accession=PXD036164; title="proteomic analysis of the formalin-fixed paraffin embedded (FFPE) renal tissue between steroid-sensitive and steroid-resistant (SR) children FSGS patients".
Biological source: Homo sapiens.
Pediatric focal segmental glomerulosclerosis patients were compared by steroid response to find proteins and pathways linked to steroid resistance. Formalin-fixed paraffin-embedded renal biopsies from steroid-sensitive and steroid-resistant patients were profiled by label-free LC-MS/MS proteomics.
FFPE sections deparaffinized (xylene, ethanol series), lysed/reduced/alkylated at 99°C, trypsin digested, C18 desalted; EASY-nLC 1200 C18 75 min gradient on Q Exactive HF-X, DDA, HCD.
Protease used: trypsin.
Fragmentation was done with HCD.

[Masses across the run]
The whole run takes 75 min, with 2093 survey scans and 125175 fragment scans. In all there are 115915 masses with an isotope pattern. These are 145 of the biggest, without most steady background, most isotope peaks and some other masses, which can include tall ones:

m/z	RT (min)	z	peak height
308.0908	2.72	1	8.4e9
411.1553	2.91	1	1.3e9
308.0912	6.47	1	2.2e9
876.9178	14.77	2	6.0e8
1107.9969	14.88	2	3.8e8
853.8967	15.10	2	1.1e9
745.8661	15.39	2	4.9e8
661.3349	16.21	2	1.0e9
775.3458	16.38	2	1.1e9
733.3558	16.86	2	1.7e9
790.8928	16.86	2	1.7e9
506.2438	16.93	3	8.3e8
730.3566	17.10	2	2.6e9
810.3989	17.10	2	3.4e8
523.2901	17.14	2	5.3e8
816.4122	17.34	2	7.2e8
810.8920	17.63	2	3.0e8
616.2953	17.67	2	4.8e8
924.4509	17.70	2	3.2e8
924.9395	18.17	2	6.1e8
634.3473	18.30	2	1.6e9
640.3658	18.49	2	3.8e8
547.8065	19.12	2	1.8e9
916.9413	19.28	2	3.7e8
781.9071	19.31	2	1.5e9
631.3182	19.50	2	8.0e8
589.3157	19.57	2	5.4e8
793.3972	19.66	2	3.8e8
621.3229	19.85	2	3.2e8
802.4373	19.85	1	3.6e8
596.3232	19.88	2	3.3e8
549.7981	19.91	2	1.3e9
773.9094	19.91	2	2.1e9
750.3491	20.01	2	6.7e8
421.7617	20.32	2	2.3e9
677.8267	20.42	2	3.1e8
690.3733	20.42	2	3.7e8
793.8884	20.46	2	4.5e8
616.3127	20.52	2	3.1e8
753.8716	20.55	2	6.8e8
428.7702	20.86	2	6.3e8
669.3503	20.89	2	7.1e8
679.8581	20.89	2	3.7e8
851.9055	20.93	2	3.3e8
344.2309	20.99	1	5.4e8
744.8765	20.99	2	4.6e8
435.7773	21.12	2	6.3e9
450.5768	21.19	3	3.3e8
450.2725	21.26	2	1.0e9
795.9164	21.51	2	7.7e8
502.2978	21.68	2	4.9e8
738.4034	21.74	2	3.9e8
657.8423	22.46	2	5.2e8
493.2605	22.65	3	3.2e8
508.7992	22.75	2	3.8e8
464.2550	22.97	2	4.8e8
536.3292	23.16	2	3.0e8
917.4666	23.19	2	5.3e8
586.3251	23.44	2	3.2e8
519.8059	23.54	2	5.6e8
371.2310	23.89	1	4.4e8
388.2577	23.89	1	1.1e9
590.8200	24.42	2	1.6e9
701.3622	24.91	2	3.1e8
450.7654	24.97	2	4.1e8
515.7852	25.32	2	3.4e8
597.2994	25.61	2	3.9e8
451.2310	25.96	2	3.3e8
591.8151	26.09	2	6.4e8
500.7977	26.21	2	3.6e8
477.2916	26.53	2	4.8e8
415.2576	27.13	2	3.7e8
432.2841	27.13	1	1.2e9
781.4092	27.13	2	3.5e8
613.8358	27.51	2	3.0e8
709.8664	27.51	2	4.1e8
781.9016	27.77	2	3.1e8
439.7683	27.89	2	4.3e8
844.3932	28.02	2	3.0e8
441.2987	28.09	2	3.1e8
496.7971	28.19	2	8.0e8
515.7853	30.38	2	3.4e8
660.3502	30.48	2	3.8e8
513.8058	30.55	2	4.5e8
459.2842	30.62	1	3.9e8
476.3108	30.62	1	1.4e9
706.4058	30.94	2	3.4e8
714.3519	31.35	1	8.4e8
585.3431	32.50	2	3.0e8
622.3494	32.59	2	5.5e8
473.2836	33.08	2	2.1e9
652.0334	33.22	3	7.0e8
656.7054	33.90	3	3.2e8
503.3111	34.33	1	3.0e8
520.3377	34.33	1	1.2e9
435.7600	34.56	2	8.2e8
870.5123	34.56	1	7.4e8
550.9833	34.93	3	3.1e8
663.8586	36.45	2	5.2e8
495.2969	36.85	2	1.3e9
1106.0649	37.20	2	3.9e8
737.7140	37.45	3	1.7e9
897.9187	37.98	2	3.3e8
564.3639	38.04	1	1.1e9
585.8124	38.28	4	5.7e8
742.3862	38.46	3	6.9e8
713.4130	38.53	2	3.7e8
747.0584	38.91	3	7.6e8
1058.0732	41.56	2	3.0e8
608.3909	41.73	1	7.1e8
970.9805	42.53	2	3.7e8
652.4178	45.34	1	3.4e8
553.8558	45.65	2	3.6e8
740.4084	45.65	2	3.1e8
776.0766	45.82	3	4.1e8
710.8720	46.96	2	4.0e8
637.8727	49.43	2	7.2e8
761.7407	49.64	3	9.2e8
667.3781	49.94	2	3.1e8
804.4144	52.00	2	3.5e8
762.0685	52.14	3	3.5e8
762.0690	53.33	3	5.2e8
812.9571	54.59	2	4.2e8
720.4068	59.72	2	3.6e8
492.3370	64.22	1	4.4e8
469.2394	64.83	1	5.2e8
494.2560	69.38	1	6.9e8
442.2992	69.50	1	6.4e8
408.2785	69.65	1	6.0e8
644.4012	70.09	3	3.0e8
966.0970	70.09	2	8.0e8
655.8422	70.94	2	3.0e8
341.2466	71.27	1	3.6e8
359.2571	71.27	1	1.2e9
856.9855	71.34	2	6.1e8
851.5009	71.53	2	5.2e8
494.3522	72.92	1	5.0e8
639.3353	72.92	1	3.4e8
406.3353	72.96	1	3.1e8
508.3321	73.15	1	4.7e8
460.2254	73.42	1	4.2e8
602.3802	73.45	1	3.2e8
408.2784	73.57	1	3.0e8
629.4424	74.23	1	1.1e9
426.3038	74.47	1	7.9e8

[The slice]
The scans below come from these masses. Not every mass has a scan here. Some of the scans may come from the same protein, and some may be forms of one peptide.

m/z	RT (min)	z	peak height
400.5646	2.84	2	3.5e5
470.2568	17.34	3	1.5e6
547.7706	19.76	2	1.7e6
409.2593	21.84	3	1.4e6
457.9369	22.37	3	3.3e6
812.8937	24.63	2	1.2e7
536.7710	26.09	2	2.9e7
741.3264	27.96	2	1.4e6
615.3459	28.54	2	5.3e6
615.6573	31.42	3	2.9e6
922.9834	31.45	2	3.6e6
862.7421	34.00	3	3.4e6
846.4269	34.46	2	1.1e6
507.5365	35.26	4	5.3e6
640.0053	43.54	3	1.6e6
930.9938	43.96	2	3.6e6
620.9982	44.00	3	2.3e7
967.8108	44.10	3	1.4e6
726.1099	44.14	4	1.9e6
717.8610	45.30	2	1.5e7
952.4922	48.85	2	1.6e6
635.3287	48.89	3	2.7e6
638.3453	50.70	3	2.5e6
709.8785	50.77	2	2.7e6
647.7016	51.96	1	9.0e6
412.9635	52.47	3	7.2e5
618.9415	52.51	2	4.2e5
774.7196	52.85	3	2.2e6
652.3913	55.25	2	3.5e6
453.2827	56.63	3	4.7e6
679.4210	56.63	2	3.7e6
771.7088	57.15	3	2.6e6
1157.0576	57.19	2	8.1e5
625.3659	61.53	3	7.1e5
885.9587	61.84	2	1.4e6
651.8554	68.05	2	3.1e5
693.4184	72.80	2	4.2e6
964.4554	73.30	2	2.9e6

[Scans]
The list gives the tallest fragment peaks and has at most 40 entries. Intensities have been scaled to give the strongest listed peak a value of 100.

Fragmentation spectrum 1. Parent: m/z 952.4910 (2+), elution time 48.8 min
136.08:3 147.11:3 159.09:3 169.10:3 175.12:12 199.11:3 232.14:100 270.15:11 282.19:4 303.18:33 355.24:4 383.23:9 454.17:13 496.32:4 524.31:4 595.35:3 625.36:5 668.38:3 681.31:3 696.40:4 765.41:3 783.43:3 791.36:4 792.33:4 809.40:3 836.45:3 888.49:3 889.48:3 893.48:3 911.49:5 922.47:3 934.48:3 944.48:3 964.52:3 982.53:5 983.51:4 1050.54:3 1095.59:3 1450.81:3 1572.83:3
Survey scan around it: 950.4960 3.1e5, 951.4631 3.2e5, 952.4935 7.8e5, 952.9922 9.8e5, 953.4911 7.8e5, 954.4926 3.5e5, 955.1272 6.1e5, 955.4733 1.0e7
Fragment ions: 175.12 y1+, 232.14 y2+, 303.18 y3+, 454.17 y4+, 681.31 y6+, 199.11 b2+, 270.15 b3+, 383.23 b4+, 496.32 b5+, 625.36 b6+, 696.40 b7+, 783.43 b8+, 911.49 b10+, 982.53 b11+, 1095.59 b12+, 1450.81 b15+, 792.33 y7-NH3+, 809.40 y16-NH3++, 765.41 b8-H2O+, 836.45 b9-H2O+, 893.48 b10-H2O+, 964.52 b11-H2O+, 355.24 a4+, 169.10 internal PA, 524.31 internal PAILE, 595.35 internal PAILEA
Proposed sequence: TPAILEASAGAIQNLC[Trioxidation]AGR [90%]

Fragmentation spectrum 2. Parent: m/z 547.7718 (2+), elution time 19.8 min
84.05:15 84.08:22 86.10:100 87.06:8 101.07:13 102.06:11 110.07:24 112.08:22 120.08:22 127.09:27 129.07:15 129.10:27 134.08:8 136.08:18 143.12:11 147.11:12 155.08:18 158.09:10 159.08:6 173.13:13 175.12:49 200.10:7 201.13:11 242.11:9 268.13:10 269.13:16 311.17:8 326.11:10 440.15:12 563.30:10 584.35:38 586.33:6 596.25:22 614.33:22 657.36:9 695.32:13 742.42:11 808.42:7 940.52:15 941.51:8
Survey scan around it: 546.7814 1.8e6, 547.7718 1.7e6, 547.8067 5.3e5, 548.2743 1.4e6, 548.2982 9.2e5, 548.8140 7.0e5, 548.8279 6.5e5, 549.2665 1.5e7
Fragment ions: 175.12 y1+, 326.11 y2+, 440.15 y3+, 596.25 y5+, 695.32 y6+, 129.07 b2+, 200.10 b3+, 158.09 y1-NH3+, 269.13 b4-H2O+, 101.07 a2+, 86.10 immonium L/I, 87.06 immonium N
Proposed sequence: AGASIVGVNC[Trioxidation]R [90%]

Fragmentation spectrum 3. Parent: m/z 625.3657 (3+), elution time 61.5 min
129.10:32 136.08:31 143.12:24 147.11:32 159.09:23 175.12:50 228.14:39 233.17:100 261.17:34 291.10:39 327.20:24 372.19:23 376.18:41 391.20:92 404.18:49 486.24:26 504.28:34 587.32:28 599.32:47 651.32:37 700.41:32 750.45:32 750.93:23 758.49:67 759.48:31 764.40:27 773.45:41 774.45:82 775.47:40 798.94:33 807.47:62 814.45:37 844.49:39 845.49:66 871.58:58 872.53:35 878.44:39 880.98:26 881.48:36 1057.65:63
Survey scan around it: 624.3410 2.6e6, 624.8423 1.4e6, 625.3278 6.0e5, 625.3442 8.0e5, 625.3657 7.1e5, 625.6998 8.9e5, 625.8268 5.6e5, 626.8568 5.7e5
Fragment ions: 175.12 y1+, 758.49 y7+, 871.58 y8+, 1057.65 y9+, 750.45 y13++, 807.47 y14++, 261.17 b2+, 798.94 y14-NH3++, 233.17 a2+, 159.09 immonium W
Proposed sequence: IFNTNNLWISLAAVK[Methyl]R [35%]

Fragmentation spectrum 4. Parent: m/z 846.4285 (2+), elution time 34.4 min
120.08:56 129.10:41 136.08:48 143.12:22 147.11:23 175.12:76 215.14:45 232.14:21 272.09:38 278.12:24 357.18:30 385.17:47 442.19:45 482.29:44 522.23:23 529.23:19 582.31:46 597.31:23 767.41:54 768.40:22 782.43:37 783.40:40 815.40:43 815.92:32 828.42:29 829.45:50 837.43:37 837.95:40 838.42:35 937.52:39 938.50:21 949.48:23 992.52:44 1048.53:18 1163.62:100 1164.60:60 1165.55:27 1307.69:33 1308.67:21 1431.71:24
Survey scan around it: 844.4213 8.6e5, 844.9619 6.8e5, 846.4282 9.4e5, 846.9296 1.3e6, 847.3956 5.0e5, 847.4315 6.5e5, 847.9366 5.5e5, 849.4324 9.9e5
Fragment ions: 175.12 y1+, 232.14 y2+, 482.29 y4+, 597.31 y5+, 767.41 y7+, 937.52 y9+, 1163.62 y11+, 582.31 y11++, 1307.69 y13+, 768.40 y15++, 272.09 b2+, 385.17 b3+, 442.19 b4+, 529.23 b5+, 1048.53 y10-H2O+, 357.18 a3+, 837.43 p-H2O++
Proposed sequence: [Formyl]-QDLGSPEGIAVDHLGR [90%]

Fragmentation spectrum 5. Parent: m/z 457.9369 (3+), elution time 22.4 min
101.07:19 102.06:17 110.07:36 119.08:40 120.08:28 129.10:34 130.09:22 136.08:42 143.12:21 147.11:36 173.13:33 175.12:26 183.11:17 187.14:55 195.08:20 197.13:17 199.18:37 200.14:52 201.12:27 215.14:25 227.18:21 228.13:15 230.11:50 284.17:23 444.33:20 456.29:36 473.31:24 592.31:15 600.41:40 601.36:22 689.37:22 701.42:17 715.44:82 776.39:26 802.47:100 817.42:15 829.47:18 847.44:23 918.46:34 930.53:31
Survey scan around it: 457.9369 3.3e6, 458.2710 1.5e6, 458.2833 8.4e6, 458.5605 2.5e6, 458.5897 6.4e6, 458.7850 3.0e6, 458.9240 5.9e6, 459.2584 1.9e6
Fragment ions: 147.11 y1+, 473.31 y4+, 601.36 y5+, 829.47 y7+, 930.53 y8+, 228.13 b2+, 129.10 y1-H2O+, 130.09 y1-NH3+, 200.14 a2+, 101.07 immonium Q
Proposed sequence: NLTLTDLQSPK[Methyl]K [85%]

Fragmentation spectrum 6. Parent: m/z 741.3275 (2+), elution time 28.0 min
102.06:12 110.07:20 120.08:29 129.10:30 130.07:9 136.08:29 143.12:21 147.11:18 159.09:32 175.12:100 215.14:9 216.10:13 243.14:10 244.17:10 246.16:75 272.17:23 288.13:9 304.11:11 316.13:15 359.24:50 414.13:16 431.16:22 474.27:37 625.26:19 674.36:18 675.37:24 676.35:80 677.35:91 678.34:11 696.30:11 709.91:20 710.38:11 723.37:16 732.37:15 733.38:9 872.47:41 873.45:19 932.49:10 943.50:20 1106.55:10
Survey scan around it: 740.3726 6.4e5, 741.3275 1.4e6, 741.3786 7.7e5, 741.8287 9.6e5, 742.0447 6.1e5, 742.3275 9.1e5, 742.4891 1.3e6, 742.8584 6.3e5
Fragment ions: 175.12 y1+, 246.16 y2+, 359.24 y3+, 474.27 y4+, 625.26 y5+, 696.30 y6+, 316.13 b2+, 431.16 b3+, 288.13 a2+, 102.06 immonium E, 159.09 immonium W
Proposed sequence: WEDVNAAAC[Trioxidation]DLAR [90%]

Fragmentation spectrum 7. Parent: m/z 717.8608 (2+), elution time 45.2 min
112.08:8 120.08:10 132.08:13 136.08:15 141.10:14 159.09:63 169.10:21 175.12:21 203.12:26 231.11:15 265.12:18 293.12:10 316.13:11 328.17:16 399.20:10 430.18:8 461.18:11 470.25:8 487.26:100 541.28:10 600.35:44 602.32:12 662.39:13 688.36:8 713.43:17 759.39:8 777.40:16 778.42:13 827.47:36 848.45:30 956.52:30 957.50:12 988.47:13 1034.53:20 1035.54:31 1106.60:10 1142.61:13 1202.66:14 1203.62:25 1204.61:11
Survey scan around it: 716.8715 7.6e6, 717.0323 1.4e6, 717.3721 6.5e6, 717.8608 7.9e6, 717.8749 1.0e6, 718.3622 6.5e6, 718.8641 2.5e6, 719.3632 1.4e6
Fragment ions: 175.12 y1+, 487.26 y5+, 600.35 y6+, 713.43 y7+, 827.47 y8+, 956.52 y9+, 1142.61 y10+, 293.12 b2+, 470.25 y9-NH3++, 461.18 b3-H2O+, 265.12 a2+, 141.10 internal PA-CO, 169.10 internal PA, 316.13 internal WE, 430.18 internal WEN, 136.08 immonium Y, 159.09 immonium W
Proposed sequence: EYWENLLPASGR [99%]

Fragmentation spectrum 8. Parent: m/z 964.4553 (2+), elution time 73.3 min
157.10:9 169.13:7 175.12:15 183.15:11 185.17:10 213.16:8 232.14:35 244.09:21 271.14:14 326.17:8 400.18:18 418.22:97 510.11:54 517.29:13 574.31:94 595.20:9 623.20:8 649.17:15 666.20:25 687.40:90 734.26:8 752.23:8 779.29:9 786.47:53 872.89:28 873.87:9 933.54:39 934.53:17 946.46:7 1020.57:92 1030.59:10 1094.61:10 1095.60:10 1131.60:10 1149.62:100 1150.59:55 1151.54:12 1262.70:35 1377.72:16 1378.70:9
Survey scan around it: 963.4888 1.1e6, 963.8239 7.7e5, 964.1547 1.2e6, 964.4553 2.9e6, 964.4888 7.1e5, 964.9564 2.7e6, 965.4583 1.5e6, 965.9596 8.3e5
Fragment ions: 175.12 y1+, 232.14 y2+, 418.22 y3+, 517.29 y4+, 574.31 y5+, 687.40 y6+, 786.47 y7+, 933.54 y8+, 1020.57 y9+, 1149.62 y10+, 1262.70 y11+, 1377.72 y12+, 157.10 b2+, 271.14 b3+, 400.18 b4+, 666.20 b6+, 779.29 b7+, 1131.60 y10-H2O+, 649.17 b6-NH3+, 185.17 internal VL-CO, 213.16 internal VL, 244.09 internal NE, 510.11 internal NEC[Trioxidation]D
Proposed sequence: GVNEC[Trioxidation]DIESFVLGVWGR [90%]

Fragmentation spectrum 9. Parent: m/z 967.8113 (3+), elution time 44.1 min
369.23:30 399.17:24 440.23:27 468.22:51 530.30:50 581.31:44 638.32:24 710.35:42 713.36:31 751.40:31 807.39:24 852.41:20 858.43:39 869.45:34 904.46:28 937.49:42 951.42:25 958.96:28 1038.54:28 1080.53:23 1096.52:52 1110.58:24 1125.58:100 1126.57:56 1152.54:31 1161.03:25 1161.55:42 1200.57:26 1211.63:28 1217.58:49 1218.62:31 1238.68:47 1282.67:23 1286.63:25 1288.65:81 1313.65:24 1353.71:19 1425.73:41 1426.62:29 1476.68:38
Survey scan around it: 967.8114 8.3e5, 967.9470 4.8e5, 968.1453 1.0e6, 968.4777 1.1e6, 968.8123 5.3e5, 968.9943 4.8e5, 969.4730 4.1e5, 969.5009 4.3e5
Fragment ions: 638.32 y6+, 751.40 y7+, 937.49 y9+, 1038.54 y10+, 1125.58 y11+, 1288.65 y12+, 1425.73 y13+, 713.36 y13++, 1096.52 y19++, 1161.03 y20++, 1217.58 y21++, 468.22 b5+, 581.31 b6+, 710.35 b7+, 807.39 b8+, 1200.57 b11+, 1313.65 b12+, 1476.68 b13+, 1152.54 y20-NH3++, 440.23 a5+
Proposed sequence: GSSVHIEPYTELYHYSTSVITSSSTR [99%]

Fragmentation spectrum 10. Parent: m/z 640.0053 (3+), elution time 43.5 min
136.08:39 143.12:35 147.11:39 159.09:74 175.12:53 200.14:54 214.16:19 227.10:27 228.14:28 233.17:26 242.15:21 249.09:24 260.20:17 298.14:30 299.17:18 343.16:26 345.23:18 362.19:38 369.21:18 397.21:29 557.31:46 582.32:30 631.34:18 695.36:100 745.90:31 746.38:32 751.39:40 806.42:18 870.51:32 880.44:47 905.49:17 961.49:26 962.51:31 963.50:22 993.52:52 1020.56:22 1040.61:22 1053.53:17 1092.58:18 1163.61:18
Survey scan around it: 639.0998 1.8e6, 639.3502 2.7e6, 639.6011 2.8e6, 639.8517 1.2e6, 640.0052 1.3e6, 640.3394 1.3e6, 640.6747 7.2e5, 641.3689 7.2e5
Fragment ions: 175.12 y1+, 345.23 y3+, 557.31 y5+, 751.39 y6+, 880.44 y7+, 993.52 y8+, 1092.58 y9+, 1163.61 y10+, 582.32 y10++, 695.36 y12++, 242.15 b3+, 1020.56 b10-H2O+, 214.16 a3+, 227.10 internal PE, 397.21 internal PEAV, 159.09 immonium W
Proposed sequence: AGLWTPEAVIEH[Carbamidomethyl]PDAVR [90%]

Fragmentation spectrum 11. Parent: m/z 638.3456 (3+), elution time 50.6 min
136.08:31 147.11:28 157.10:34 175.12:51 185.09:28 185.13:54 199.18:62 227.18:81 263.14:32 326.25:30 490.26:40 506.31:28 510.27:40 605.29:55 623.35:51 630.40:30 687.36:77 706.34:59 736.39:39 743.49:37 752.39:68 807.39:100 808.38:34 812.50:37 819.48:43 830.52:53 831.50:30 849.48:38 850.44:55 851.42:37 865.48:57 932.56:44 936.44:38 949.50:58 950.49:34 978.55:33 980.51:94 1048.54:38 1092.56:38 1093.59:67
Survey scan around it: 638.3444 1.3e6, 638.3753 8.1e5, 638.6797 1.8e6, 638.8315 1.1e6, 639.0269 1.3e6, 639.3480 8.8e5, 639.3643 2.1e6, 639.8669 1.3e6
Fragment ions: 175.12 y1+, 490.26 y4+, 605.29 y5+, 706.34 y6+, 807.39 y7+, 936.44 y8+, 630.40 b6+, 743.49 b7+, 830.52 b8+, 812.50 b8-H2O+
Proposed sequence: K[Methyl]LFIGGLSFETTDDSLR [80%]

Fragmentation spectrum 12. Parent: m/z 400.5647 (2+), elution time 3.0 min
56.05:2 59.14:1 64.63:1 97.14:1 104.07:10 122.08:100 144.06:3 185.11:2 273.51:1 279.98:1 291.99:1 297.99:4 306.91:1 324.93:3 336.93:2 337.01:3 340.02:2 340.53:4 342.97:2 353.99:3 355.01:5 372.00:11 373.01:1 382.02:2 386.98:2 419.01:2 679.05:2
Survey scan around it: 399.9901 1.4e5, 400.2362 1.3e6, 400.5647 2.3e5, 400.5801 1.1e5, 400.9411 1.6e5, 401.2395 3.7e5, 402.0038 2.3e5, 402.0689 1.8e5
Fragment ions: -
Proposed sequence: no confident match

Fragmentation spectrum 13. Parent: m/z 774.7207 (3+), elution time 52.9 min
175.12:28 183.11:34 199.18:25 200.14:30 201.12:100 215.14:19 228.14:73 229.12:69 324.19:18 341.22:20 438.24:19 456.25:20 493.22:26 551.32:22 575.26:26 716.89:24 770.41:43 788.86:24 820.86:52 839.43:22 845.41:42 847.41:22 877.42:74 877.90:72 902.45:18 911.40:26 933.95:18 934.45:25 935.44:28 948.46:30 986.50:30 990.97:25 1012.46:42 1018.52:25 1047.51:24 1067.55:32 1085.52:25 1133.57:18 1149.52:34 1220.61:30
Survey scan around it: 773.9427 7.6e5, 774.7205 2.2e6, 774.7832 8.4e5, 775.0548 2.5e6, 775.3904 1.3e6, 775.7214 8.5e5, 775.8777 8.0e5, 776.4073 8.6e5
Fragment ions: 175.12 y1+, 493.22 y4+, 911.40 y8+, 1012.46 y9+, 1149.52 y10+, 575.26 y10++, 820.86 y14++, 877.42 y15++, 933.95 y16++, 990.97 y17++, 1047.51 y18++, 229.12 b2+, 456.25 b4+, 847.41 y8-CH4SO+, 948.46 y9-CH4SO+, 1085.52 y10-CH4SO+, 788.86 y14-CH4SO++, 845.41 y15-CH4SO++, 324.19 b3-H2O+, 438.24 b4-H2O+, 551.32 b5-H2O+, 201.12 a2+, 200.14 internal LN-CO, 215.14 internal LT, 228.14 internal LN, 341.22 internal LNI, 934.45 y16++ 13C
Proposed sequence: EVLNILTNEFHTSM[Oxidation]ALTGC[Carbamidomethyl]R [99%]

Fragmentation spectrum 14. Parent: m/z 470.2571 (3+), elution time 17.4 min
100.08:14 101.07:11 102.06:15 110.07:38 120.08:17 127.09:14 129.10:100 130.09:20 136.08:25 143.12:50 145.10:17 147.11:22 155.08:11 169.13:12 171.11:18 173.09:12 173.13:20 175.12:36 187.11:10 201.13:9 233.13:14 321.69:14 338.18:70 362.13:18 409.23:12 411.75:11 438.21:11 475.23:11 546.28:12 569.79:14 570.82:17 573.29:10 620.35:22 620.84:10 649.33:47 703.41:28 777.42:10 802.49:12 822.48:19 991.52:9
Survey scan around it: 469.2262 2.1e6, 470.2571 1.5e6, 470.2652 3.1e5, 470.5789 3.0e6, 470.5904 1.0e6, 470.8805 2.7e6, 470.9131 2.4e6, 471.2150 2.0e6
Fragment ions: -
Proposed sequence: unidentified

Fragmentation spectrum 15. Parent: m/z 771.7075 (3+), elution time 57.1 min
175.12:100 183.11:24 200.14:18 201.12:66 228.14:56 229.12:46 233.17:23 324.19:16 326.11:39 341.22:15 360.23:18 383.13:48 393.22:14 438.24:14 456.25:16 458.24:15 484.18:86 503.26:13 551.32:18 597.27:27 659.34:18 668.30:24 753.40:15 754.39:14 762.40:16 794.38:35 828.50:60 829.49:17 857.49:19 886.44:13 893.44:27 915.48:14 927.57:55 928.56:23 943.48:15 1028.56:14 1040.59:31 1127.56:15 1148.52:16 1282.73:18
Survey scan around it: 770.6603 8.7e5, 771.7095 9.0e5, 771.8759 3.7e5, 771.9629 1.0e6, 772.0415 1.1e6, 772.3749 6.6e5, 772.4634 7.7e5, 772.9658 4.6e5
Fragment ions: 175.12 y1+, 326.11 y2+, 383.13 y3+, 484.18 y4+, 597.27 y5+, 668.30 y6+, 229.12 b2+, 456.25 b4+, 324.19 b3-H2O+, 438.24 b4-H2O+, 551.32 b5-H2O+, 201.12 a2+, 200.14 internal LN-CO, 228.14 internal LN, 341.22 internal LNI
Proposed sequence: EVLNILTNEFHTSM[Oxidation]ALTGC[Trioxidation]R [40%]

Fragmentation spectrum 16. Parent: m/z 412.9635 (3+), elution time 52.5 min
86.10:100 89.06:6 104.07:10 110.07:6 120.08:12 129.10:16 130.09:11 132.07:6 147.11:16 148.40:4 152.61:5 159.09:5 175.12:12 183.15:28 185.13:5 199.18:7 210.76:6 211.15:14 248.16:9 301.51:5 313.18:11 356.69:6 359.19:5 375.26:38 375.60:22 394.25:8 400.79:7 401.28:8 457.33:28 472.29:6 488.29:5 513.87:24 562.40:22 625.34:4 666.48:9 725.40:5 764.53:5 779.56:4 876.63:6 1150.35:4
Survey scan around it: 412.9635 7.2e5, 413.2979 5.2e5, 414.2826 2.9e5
Fragment ions: 147.11 y1+, 248.16 y2+, 400.79 y7++, 457.33 y8++, 513.87 y9++, 562.40 y10++, 375.26 y10+++, 211.15 b2+, 876.63 b8+, 129.10 y1-H2O+, 130.09 y1-NH3+, 183.15 a2+, 86.10 immonium L/I
Proposed sequence: LPIILK[Dimethyl]GILTK [85%]

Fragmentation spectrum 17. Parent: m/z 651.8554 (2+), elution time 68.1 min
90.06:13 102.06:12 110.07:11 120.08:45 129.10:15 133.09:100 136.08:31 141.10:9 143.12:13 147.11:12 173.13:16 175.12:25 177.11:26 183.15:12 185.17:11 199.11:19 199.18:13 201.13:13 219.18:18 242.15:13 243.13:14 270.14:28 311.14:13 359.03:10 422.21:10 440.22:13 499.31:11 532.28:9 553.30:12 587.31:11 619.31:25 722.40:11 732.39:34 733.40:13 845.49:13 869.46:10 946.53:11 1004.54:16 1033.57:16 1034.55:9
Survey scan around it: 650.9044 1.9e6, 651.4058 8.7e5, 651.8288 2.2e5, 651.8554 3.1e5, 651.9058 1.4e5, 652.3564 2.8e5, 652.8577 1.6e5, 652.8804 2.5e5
Fragment ions: 175.12 y1+, 532.28 y4+, 619.31 y5+, 732.39 y6+, 845.49 y7+, 946.53 y8+, 1033.57 y9+, 199.11 b2+, 270.14 b3+, 440.22 b5-H2O+, 553.30 b6-H2O+, 242.15 a3+, 102.06 immonium E
Proposed sequence: [Formyl]-IGASTLLSDIER [85%]

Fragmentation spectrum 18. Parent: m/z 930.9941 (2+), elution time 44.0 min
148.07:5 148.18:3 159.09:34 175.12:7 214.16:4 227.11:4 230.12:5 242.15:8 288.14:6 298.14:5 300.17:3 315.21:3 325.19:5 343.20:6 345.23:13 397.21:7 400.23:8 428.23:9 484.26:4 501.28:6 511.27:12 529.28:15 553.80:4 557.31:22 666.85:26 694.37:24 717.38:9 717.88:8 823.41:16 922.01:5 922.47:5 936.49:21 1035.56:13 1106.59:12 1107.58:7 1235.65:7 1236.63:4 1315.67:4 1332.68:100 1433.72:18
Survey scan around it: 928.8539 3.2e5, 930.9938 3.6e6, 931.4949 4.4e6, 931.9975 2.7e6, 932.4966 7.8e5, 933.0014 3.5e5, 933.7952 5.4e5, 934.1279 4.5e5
Compared with scan 10, the neutral mass is about 57.02 Da lighter. Recurring here: scan 10's b3+, y1+, y3+ and y5+. Shifted by that mass: that scan's y6+ to 694.37, y7+ to 823.41, y8+ to 936.49, y9+ to 1035.56, y10+ to 1106.59.
Fragment ions: 175.12 y1+, 345.23 y3+, 557.31 y5+, 694.37 y6+, 823.41 y7+, 936.49 y8+, 1035.56 y9+, 1106.59 y10+, 553.80 y10++, 1235.65 y11+, 1332.68 y12+, 666.85 y12++, 1433.72 y13+, 717.38 y13++, 242.15 b3+, 428.23 b4+, 529.28 b5+, 1315.67 y12-NH3+, 511.27 b5-H2O+, 214.16 a3+, 400.23 a4+, 501.28 a5+, 922.47 p-NH3++, 227.11 internal PE, 288.14 internal WT, 298.14 internal PEA, 300.17 internal LW, 397.21 internal PEAV, 159.09 immonium W
Proposed sequence: AGLWTPEAVIEHPDAVR [99%]

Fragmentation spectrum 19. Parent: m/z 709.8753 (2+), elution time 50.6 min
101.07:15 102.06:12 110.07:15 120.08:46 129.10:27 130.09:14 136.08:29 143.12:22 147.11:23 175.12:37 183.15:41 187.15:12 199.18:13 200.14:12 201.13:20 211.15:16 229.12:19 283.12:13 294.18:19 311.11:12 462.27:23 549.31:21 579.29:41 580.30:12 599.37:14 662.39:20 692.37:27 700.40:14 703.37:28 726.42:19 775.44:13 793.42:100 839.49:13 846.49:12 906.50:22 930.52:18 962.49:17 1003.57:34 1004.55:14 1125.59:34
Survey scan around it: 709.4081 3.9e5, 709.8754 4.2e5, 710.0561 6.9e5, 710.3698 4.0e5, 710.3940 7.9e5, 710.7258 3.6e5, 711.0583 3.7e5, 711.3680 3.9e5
Fragment ions: 175.12 y1+, 703.37 y6+, 930.52 y8+, 229.12 b2+, 201.13 a2+, 101.07 immonium Q, 102.06 immonium E
Proposed sequence: DLLM[Oxidation]NLGQEITR [90%]

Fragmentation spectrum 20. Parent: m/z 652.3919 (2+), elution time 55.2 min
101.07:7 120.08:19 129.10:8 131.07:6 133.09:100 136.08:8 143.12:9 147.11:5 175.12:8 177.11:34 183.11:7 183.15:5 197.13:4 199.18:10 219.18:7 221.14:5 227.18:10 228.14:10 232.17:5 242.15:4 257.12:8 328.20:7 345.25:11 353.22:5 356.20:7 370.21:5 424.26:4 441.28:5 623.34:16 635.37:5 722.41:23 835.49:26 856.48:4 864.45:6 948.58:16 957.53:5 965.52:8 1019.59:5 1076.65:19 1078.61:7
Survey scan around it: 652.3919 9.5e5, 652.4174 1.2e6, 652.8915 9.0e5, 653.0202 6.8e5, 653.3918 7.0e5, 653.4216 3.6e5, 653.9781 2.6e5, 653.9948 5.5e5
Fragment ions: 147.11 y1+, 623.34 y5+, 722.41 y6+, 835.49 y7+, 948.58 y8+, 1076.65 y10+, 228.14 b3+, 356.20 b5+, 129.10 y1-H2O+, 101.07 a2+, 328.20 a5+, 242.15 internal GAL, 120.08 immonium F
Proposed sequence: GAVGALLVFDLTK [99%]

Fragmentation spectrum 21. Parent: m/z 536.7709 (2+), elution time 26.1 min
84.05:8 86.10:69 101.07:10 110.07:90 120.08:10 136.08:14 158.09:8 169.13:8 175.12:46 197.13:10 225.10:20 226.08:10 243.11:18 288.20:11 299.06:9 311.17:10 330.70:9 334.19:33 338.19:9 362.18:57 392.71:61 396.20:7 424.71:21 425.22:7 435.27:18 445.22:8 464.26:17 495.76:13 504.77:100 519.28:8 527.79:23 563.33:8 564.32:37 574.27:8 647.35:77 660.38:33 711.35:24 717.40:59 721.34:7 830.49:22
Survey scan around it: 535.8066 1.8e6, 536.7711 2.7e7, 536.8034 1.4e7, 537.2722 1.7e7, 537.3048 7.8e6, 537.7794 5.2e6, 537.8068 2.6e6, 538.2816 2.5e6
Fragment ions: 175.12 y1+, 288.20 y2+, 435.27 y3+, 564.32 y4+, 711.35 y5+, 424.71 y6++, 362.18 b3+, 158.09 y1-NH3+, 647.35 y5-CH4SO+, 392.71 y6-CH4SO++, 445.22 b4-CH4SO+, 84.05 a1+, 197.13 a2+, 334.19 a3+, 504.77 p-CH4SO++, 86.10 immonium L/I, 101.07 immonium Q, 110.07 immonium H, 120.08 immonium F
Proposed sequence: [Gln->pyro-Glu]-QLHM[Oxidation]EFLR [99%]
Further peaks fit a co-eluting peptide: QNIGPVAAFR, 2+, precursor 536.80. Ions: 243.11 b2+, 464.26 y4+, 563.33 y5+, 660.38 y6+, 717.40 y7+, 830.49 y8+

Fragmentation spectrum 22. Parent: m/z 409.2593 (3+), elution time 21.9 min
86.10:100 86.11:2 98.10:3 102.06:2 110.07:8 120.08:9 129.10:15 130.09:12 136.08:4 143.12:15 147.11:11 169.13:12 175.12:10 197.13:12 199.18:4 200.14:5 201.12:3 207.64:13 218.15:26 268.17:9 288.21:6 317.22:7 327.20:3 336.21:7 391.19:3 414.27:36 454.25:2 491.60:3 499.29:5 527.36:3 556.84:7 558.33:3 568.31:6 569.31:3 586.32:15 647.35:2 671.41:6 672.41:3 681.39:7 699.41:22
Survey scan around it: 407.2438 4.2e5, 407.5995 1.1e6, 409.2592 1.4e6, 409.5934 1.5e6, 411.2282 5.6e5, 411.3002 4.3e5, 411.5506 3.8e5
Fragment ions: 147.11 y1+, 218.15 y2+, 317.22 y3+, 414.27 y4+, 207.64 y4++, 527.36 y5+, 556.84 y10++, 499.29 b4+, 586.32 b5+, 699.41 b6+, 129.10 y1-H2O+, 130.09 y1-NH3+, 201.12 y2-NH3+, 568.31 b5-H2O+, 681.39 b6-H2O+, 200.14 a2+, 671.41 a6+, 169.13 internal PV-CO, 197.13 internal PV, 268.17 internal PVA, 86.10 immonium L/I, 102.06 immonium E
Proposed sequence: INK[Methyl]ESLLPVAK [65%] / INKE[Methyl]SLLPVAK [25%]
Too few site-determining ions to place the modification firmly.

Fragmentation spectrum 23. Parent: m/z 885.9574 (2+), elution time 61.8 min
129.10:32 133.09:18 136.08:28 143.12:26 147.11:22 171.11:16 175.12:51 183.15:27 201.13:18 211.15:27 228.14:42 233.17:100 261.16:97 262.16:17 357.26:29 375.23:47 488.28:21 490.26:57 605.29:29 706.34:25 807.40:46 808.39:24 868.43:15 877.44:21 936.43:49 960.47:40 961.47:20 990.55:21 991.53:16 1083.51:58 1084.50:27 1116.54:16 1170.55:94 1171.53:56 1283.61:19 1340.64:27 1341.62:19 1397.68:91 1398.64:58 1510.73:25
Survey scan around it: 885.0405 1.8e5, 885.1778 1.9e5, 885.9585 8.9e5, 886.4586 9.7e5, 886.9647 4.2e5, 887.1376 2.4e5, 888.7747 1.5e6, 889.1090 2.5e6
Fragment ions: 175.12 y1+, 375.23 y3+, 490.26 y4+, 605.29 y5+, 706.34 y6+, 807.40 y7+, 936.43 y8+, 1083.51 y9+, 1170.55 y10+, 1283.61 y11+, 1340.64 y12+, 1397.68 y13+, 1510.73 y14+, 261.16 b2+, 488.28 b5+, 233.17 a2+, 877.44 p-NH3++, 143.12 internal IG-CO, 171.11 internal IG, 201.13 internal LS, 228.14 internal IGG
Proposed sequence: LFIGGLSFETTDDSLR [99%]

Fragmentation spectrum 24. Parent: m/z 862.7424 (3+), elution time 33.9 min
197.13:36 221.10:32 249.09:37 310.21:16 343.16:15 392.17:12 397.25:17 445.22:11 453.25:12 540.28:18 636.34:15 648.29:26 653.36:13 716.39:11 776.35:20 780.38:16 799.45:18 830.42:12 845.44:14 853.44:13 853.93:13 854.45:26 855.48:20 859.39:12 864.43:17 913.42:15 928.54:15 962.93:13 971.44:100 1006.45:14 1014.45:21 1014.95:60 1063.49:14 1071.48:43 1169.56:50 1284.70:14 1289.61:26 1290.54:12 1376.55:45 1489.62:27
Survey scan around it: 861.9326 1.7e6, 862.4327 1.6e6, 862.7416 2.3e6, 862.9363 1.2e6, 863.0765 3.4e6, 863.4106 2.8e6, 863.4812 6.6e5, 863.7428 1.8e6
Fragment ions: 392.17 y3+, 648.29 y5+, 776.35 y6+, 913.42 y7+, 1014.45 y8+, 1376.55 y11+, 1489.62 y12+, 971.44 y16++, 1014.95 y17++, 1071.48 y18++, 1169.56 y20++, 249.09 b2+, 445.22 b4+, 962.93 y16-NH3++, 1006.45 y17-NH3++, 540.28 b5-H2O+, 221.10 a2+, 197.13 internal PV, 310.21 internal PVL, 397.25 internal PVLS, 453.25 internal PQNL
Proposed sequence: M[Oxidation]TPVLSPQNLLSC[Carbamidomethyl]DTHQQQGC[Carbamidomethyl]R [99%]

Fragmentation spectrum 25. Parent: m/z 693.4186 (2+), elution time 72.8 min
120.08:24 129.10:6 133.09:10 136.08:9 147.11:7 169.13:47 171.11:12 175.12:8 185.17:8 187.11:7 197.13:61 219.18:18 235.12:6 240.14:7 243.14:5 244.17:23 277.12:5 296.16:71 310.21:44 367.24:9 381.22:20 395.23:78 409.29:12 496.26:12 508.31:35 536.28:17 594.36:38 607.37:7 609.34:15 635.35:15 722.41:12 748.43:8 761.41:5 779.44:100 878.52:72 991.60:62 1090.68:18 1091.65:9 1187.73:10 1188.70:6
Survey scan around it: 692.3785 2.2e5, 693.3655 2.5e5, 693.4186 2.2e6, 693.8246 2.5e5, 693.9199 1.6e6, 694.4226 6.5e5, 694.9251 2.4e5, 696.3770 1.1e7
Fragment ions: 147.11 y1+, 244.17 y2+, 609.34 y5+, 722.41 y6+, 779.44 y7+, 878.52 y8+, 991.60 y9+, 1090.68 y10+, 1187.73 y11+, 594.36 y11++, 296.16 b3+, 395.23 b4+, 508.31 b5+, 129.10 y1-H2O+, 381.22 y7-H2O++, 171.11 a2+, 367.24 a4+, 169.13 internal PV-CO, 197.13 internal PV, 235.12 internal HP, 310.21 internal IPV
Proposed sequence: [Formyl]-GIPVLVGLLDHPK [90%]

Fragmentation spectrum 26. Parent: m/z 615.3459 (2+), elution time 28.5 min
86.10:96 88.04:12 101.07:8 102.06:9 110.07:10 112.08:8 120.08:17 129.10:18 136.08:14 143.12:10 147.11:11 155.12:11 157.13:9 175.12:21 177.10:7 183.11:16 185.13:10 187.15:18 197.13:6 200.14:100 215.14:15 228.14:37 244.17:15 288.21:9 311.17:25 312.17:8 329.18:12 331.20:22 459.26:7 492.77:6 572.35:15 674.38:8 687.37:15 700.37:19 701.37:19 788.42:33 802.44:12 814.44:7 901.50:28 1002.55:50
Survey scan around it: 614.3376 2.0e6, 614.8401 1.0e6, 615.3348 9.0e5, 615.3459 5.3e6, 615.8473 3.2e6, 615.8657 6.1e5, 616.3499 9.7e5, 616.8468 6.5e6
Compared with scan 5, the neutral mass is about 142.11 Da lighter. Shared peaks include scan 5's b2+ and y1+. Moved by the same mass: that scan's y4+ to 331.20 (y3+ here), y5+ to 459.26 (y4+ here), y8+ to 788.42 (y7+ here).
Fragment ions: 147.11 y1+, 244.17 y2+, 331.20 y3+, 459.26 y4+, 572.35 y5+, 687.37 y6+, 788.42 y7+, 901.50 y8+, 1002.55 y9+, 228.14 b2+, 329.18 b3+, 129.10 y1-H2O+, 492.77 y9-H2O++, 311.17 b3-H2O+, 200.14 a2+, 187.15 internal LT-CO, 197.13 internal LT-H2O, 215.14 internal LT, 86.10 immonium L/I, 88.04 immonium D, 101.07 immonium Q
Proposed sequence: NLTLTDLQSPK [99%]

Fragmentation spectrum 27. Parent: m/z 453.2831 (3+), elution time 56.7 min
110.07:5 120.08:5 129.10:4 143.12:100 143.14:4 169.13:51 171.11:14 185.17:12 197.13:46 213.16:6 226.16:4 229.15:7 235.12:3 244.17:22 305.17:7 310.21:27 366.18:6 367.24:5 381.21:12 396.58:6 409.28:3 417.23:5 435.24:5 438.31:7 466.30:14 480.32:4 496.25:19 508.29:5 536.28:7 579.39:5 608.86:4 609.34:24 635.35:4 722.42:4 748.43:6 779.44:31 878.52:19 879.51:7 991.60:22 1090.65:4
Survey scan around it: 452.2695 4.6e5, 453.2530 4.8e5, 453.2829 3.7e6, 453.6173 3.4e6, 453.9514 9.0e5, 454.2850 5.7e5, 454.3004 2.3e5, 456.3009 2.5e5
Relative to scan 25, this peptide measures about 28.00 Da lighter. Shared peaks include that scan's y2+, y5+, y6+, y7+, y8+ and y9+. Moved by the same mass: scan 25's b4+ to 367.24, b5+ to 480.32.
Fragment ions: 244.17 y2+, 496.25 y4+, 609.34 y5+, 305.17 y5++, 722.42 y6+, 779.44 y7+, 878.52 y8+, 991.60 y9+, 1090.65 y10+, 396.58 y11+++, 171.11 b2+, 367.24 b4+, 480.32 b5+, 579.39 b6+, 129.10 y1-H2O+, 226.16 y2-H2O+, 381.21 y7-H2O++, 143.12 a2+, 169.13 internal PV-CO, 185.17 internal VL-CO, 197.13 internal PV, 213.16 internal VL, 235.12 internal HP, 310.21 internal IPV, 366.18 internal LDH, 409.28 internal PVLV, 466.30 internal PVLVG, 110.07 immonium H
Proposed sequence: GIPVLVGLLDHPK [99%]

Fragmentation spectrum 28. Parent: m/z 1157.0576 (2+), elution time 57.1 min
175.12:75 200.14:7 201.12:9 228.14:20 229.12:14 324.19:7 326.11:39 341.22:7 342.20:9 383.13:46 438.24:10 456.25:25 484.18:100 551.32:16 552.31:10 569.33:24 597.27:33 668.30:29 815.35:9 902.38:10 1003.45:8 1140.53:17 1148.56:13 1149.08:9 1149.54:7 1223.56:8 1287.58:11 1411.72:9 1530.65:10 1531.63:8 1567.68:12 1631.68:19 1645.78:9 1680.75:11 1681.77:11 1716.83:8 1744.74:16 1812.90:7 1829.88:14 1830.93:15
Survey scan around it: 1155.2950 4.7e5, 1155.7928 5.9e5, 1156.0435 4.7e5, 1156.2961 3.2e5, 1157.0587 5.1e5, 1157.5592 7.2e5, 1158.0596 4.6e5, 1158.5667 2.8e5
Against scan 13, the neutral mass is about 9.04 Da lighter. Recurring here: scan 13's b2+, b4+ and y1+. Shifted by that mass: scan 13's y4+ to 484.18, y8+ to 902.38.
Fragment ions: 175.12 y1+, 326.11 y2+, 383.13 y3+, 484.18 y4+, 597.27 y5+, 668.30 y6+, 815.35 y7+, 902.38 y8+, 1530.65 y13+, 1631.68 y14+, 1744.74 y15+, 229.12 b2+, 342.20 b3+, 456.25 b4+, 569.33 b5+, 1411.72 b12+, 1645.78 b14+, 1716.83 b15+, 1829.88 b16+, 1223.56 y11-CH4SO+, 1567.68 y14-CH4SO+, 324.19 b3-H2O+, 438.24 b4-H2O+, 551.32 b5-H2O+, 552.31 b5-NH3+, 1812.90 b16-NH3+, 201.12 a2+, 200.14 internal LN-CO, 228.14 internal LN, 341.22 internal LNI
Proposed sequence: EVLNILTNEFHTSM[Oxidation]ALTGC[Trioxidation]R [85%]

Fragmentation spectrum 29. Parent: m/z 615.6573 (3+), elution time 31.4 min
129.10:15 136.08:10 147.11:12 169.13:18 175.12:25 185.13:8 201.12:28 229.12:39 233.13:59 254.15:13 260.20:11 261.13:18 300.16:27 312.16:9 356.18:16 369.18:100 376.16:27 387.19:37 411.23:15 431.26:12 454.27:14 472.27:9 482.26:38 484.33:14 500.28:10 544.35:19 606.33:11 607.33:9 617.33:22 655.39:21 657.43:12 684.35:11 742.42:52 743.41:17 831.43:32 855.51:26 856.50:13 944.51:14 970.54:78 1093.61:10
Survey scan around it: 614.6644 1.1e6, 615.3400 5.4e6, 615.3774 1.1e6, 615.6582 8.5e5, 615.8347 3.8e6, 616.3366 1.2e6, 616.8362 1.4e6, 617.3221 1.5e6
Fragment ions: 147.11 y1+, 431.26 y4+, 544.35 y5+, 657.43 y6+, 129.10 y1-H2O+, 201.12 y2-NH3+
Proposed sequence: LQEQNAIDM[Oxidation]EIIVNAK [90%]

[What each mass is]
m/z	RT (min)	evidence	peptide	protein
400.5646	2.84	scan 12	no label	-
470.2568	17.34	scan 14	no label	-
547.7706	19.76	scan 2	AGASIVGVNC[Trioxidation]R	BHMT2
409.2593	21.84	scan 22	INK[Methyl]ESLLPVAK (site uncertain)	UGP2
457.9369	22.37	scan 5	NLTLTDLQSPK[Methyl]K	HAO2
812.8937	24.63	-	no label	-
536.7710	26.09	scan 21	[Gln->pyro-Glu]-QLHM[Oxidation]EFLR	BHMT2
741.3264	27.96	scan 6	WEDVNAAAC[Trioxidation]DLAR	BHMT2
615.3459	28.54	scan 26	NLTLTDLQSPK	HAO2
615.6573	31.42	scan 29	LQEQNAIDM[Oxidation]EIIVNAK	UGP2
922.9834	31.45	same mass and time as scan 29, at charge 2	LQEQNAIDM[Oxidation]EIIVNAK	UGP2
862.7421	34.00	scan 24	M[Oxidation]TPVLSPQNLLSC[Carbamidomethyl]DTHQQQGC[Carbamidomethyl]R	TINAGL1
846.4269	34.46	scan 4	[Formyl]-QDLGSPEGIAVDHLGR	NID1
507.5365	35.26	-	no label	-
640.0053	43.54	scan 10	AGLWTPEAVIEH[Carbamidomethyl]PDAVR	BHMT2
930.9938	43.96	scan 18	AGLWTPEAVIEHPDAVR	BHMT2
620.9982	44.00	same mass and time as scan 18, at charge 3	AGLWTPEAVIEHPDAVR	BHMT2
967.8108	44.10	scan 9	GSSVHIEPYTELYHYSTSVITSSSTR	NID1
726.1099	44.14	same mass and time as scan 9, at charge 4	GSSVHIEPYTELYHYSTSVITSSSTR	NID1
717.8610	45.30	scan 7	EYWENLLPASGR	BHMT2
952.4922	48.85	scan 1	TPAILEASAGAIQNLC[Trioxidation]AGR	CTNND1
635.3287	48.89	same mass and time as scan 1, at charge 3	TPAILEASAGAIQNLC[Trioxidation]AGR	CTNND1
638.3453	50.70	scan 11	K[Methyl]LFIGGLSFETTDDSLR (uncertain)	HNRNPA3, if the peptide is right
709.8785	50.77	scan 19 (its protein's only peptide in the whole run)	DLLM[Oxidation]NLGQEITR	GLE1 (rests on one peptide)
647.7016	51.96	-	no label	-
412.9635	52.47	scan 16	LPIILK[Dimethyl]GILTK	HAO2
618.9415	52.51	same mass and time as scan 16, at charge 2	LPIILK[Dimethyl]GILTK	HAO2
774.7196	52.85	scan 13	EVLNILTNEFHTSM[Oxidation]ALTGC[Carbamidomethyl]R	HAO2
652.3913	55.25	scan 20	GAVGALLVFDLTK	RAB25
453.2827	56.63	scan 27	GIPVLVGLLDHPK	CTNND1
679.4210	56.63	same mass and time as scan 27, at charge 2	GIPVLVGLLDHPK	CTNND1
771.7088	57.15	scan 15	EVLNILTNEFHTSM[Oxidation]ALTGC[Trioxidation]R (only a guess)	HAO2, if the peptide is right
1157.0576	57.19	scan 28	EVLNILTNEFHTSM[Oxidation]ALTGC[Trioxidation]R	HAO2
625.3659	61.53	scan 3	IFNTNNLWISLAAVK[Methyl]R (only a guess)	UGP2, if the peptide is right
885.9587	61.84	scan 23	LFIGGLSFETTDDSLR	HNRNPA3
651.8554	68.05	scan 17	[Formyl]-IGASTLLSDIER	DERA
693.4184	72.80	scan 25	[Formyl]-GIPVLVGLLDHPK	CTNND1
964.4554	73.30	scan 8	GVNEC[Trioxidation]DIESFVLGVWGR	TINAGL1

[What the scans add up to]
- Scans 1, 25 and 27: 2 peptides of Catenin delta-1 (CTNND1, O60716). These scans cover residues 409-421 and 677-695 of its 968 residues.
- Scans 2, 6, 7, 10, 18 and 21: 5 peptides of S-methylmethionine--homocysteine S-methyltransferase BHMT2 (BHMT2, Q9H2M3). These scans cover residues 41-65, 87-99, 199-209 and 341-352 of its 363 residues.
- Scans 4 and 9: 2 peptides of Nidogen-1 (NID1, P14543). These scans cover residues 562-587 and 1018-1033 of its 1247 residues.
- Scans 5, 13, 16, 26 and 28: 4 peptides of 2-Hydroxyacid oxidase 2 (HAO2, Q9NYQ3). These scans cover residues 176-187, 217-227 and 317-336 of its 351 residues. Scan 15 may belong here too.
- Scans 8 and 24: 2 peptides of Tubulointerstitial nephritis antigen-like (TINAGL1, Q9GZM7). These scans cover residues 250-271 and 442-458 of its 467 residues.
- Scans 22 and 29: 2 peptides of UTP--glucose-1-phosphate uridylyltransferase (UGP2, Q16851). These scans cover residues 196-206 and 342-357 of its 508 residues. Scan 3 may belong here too.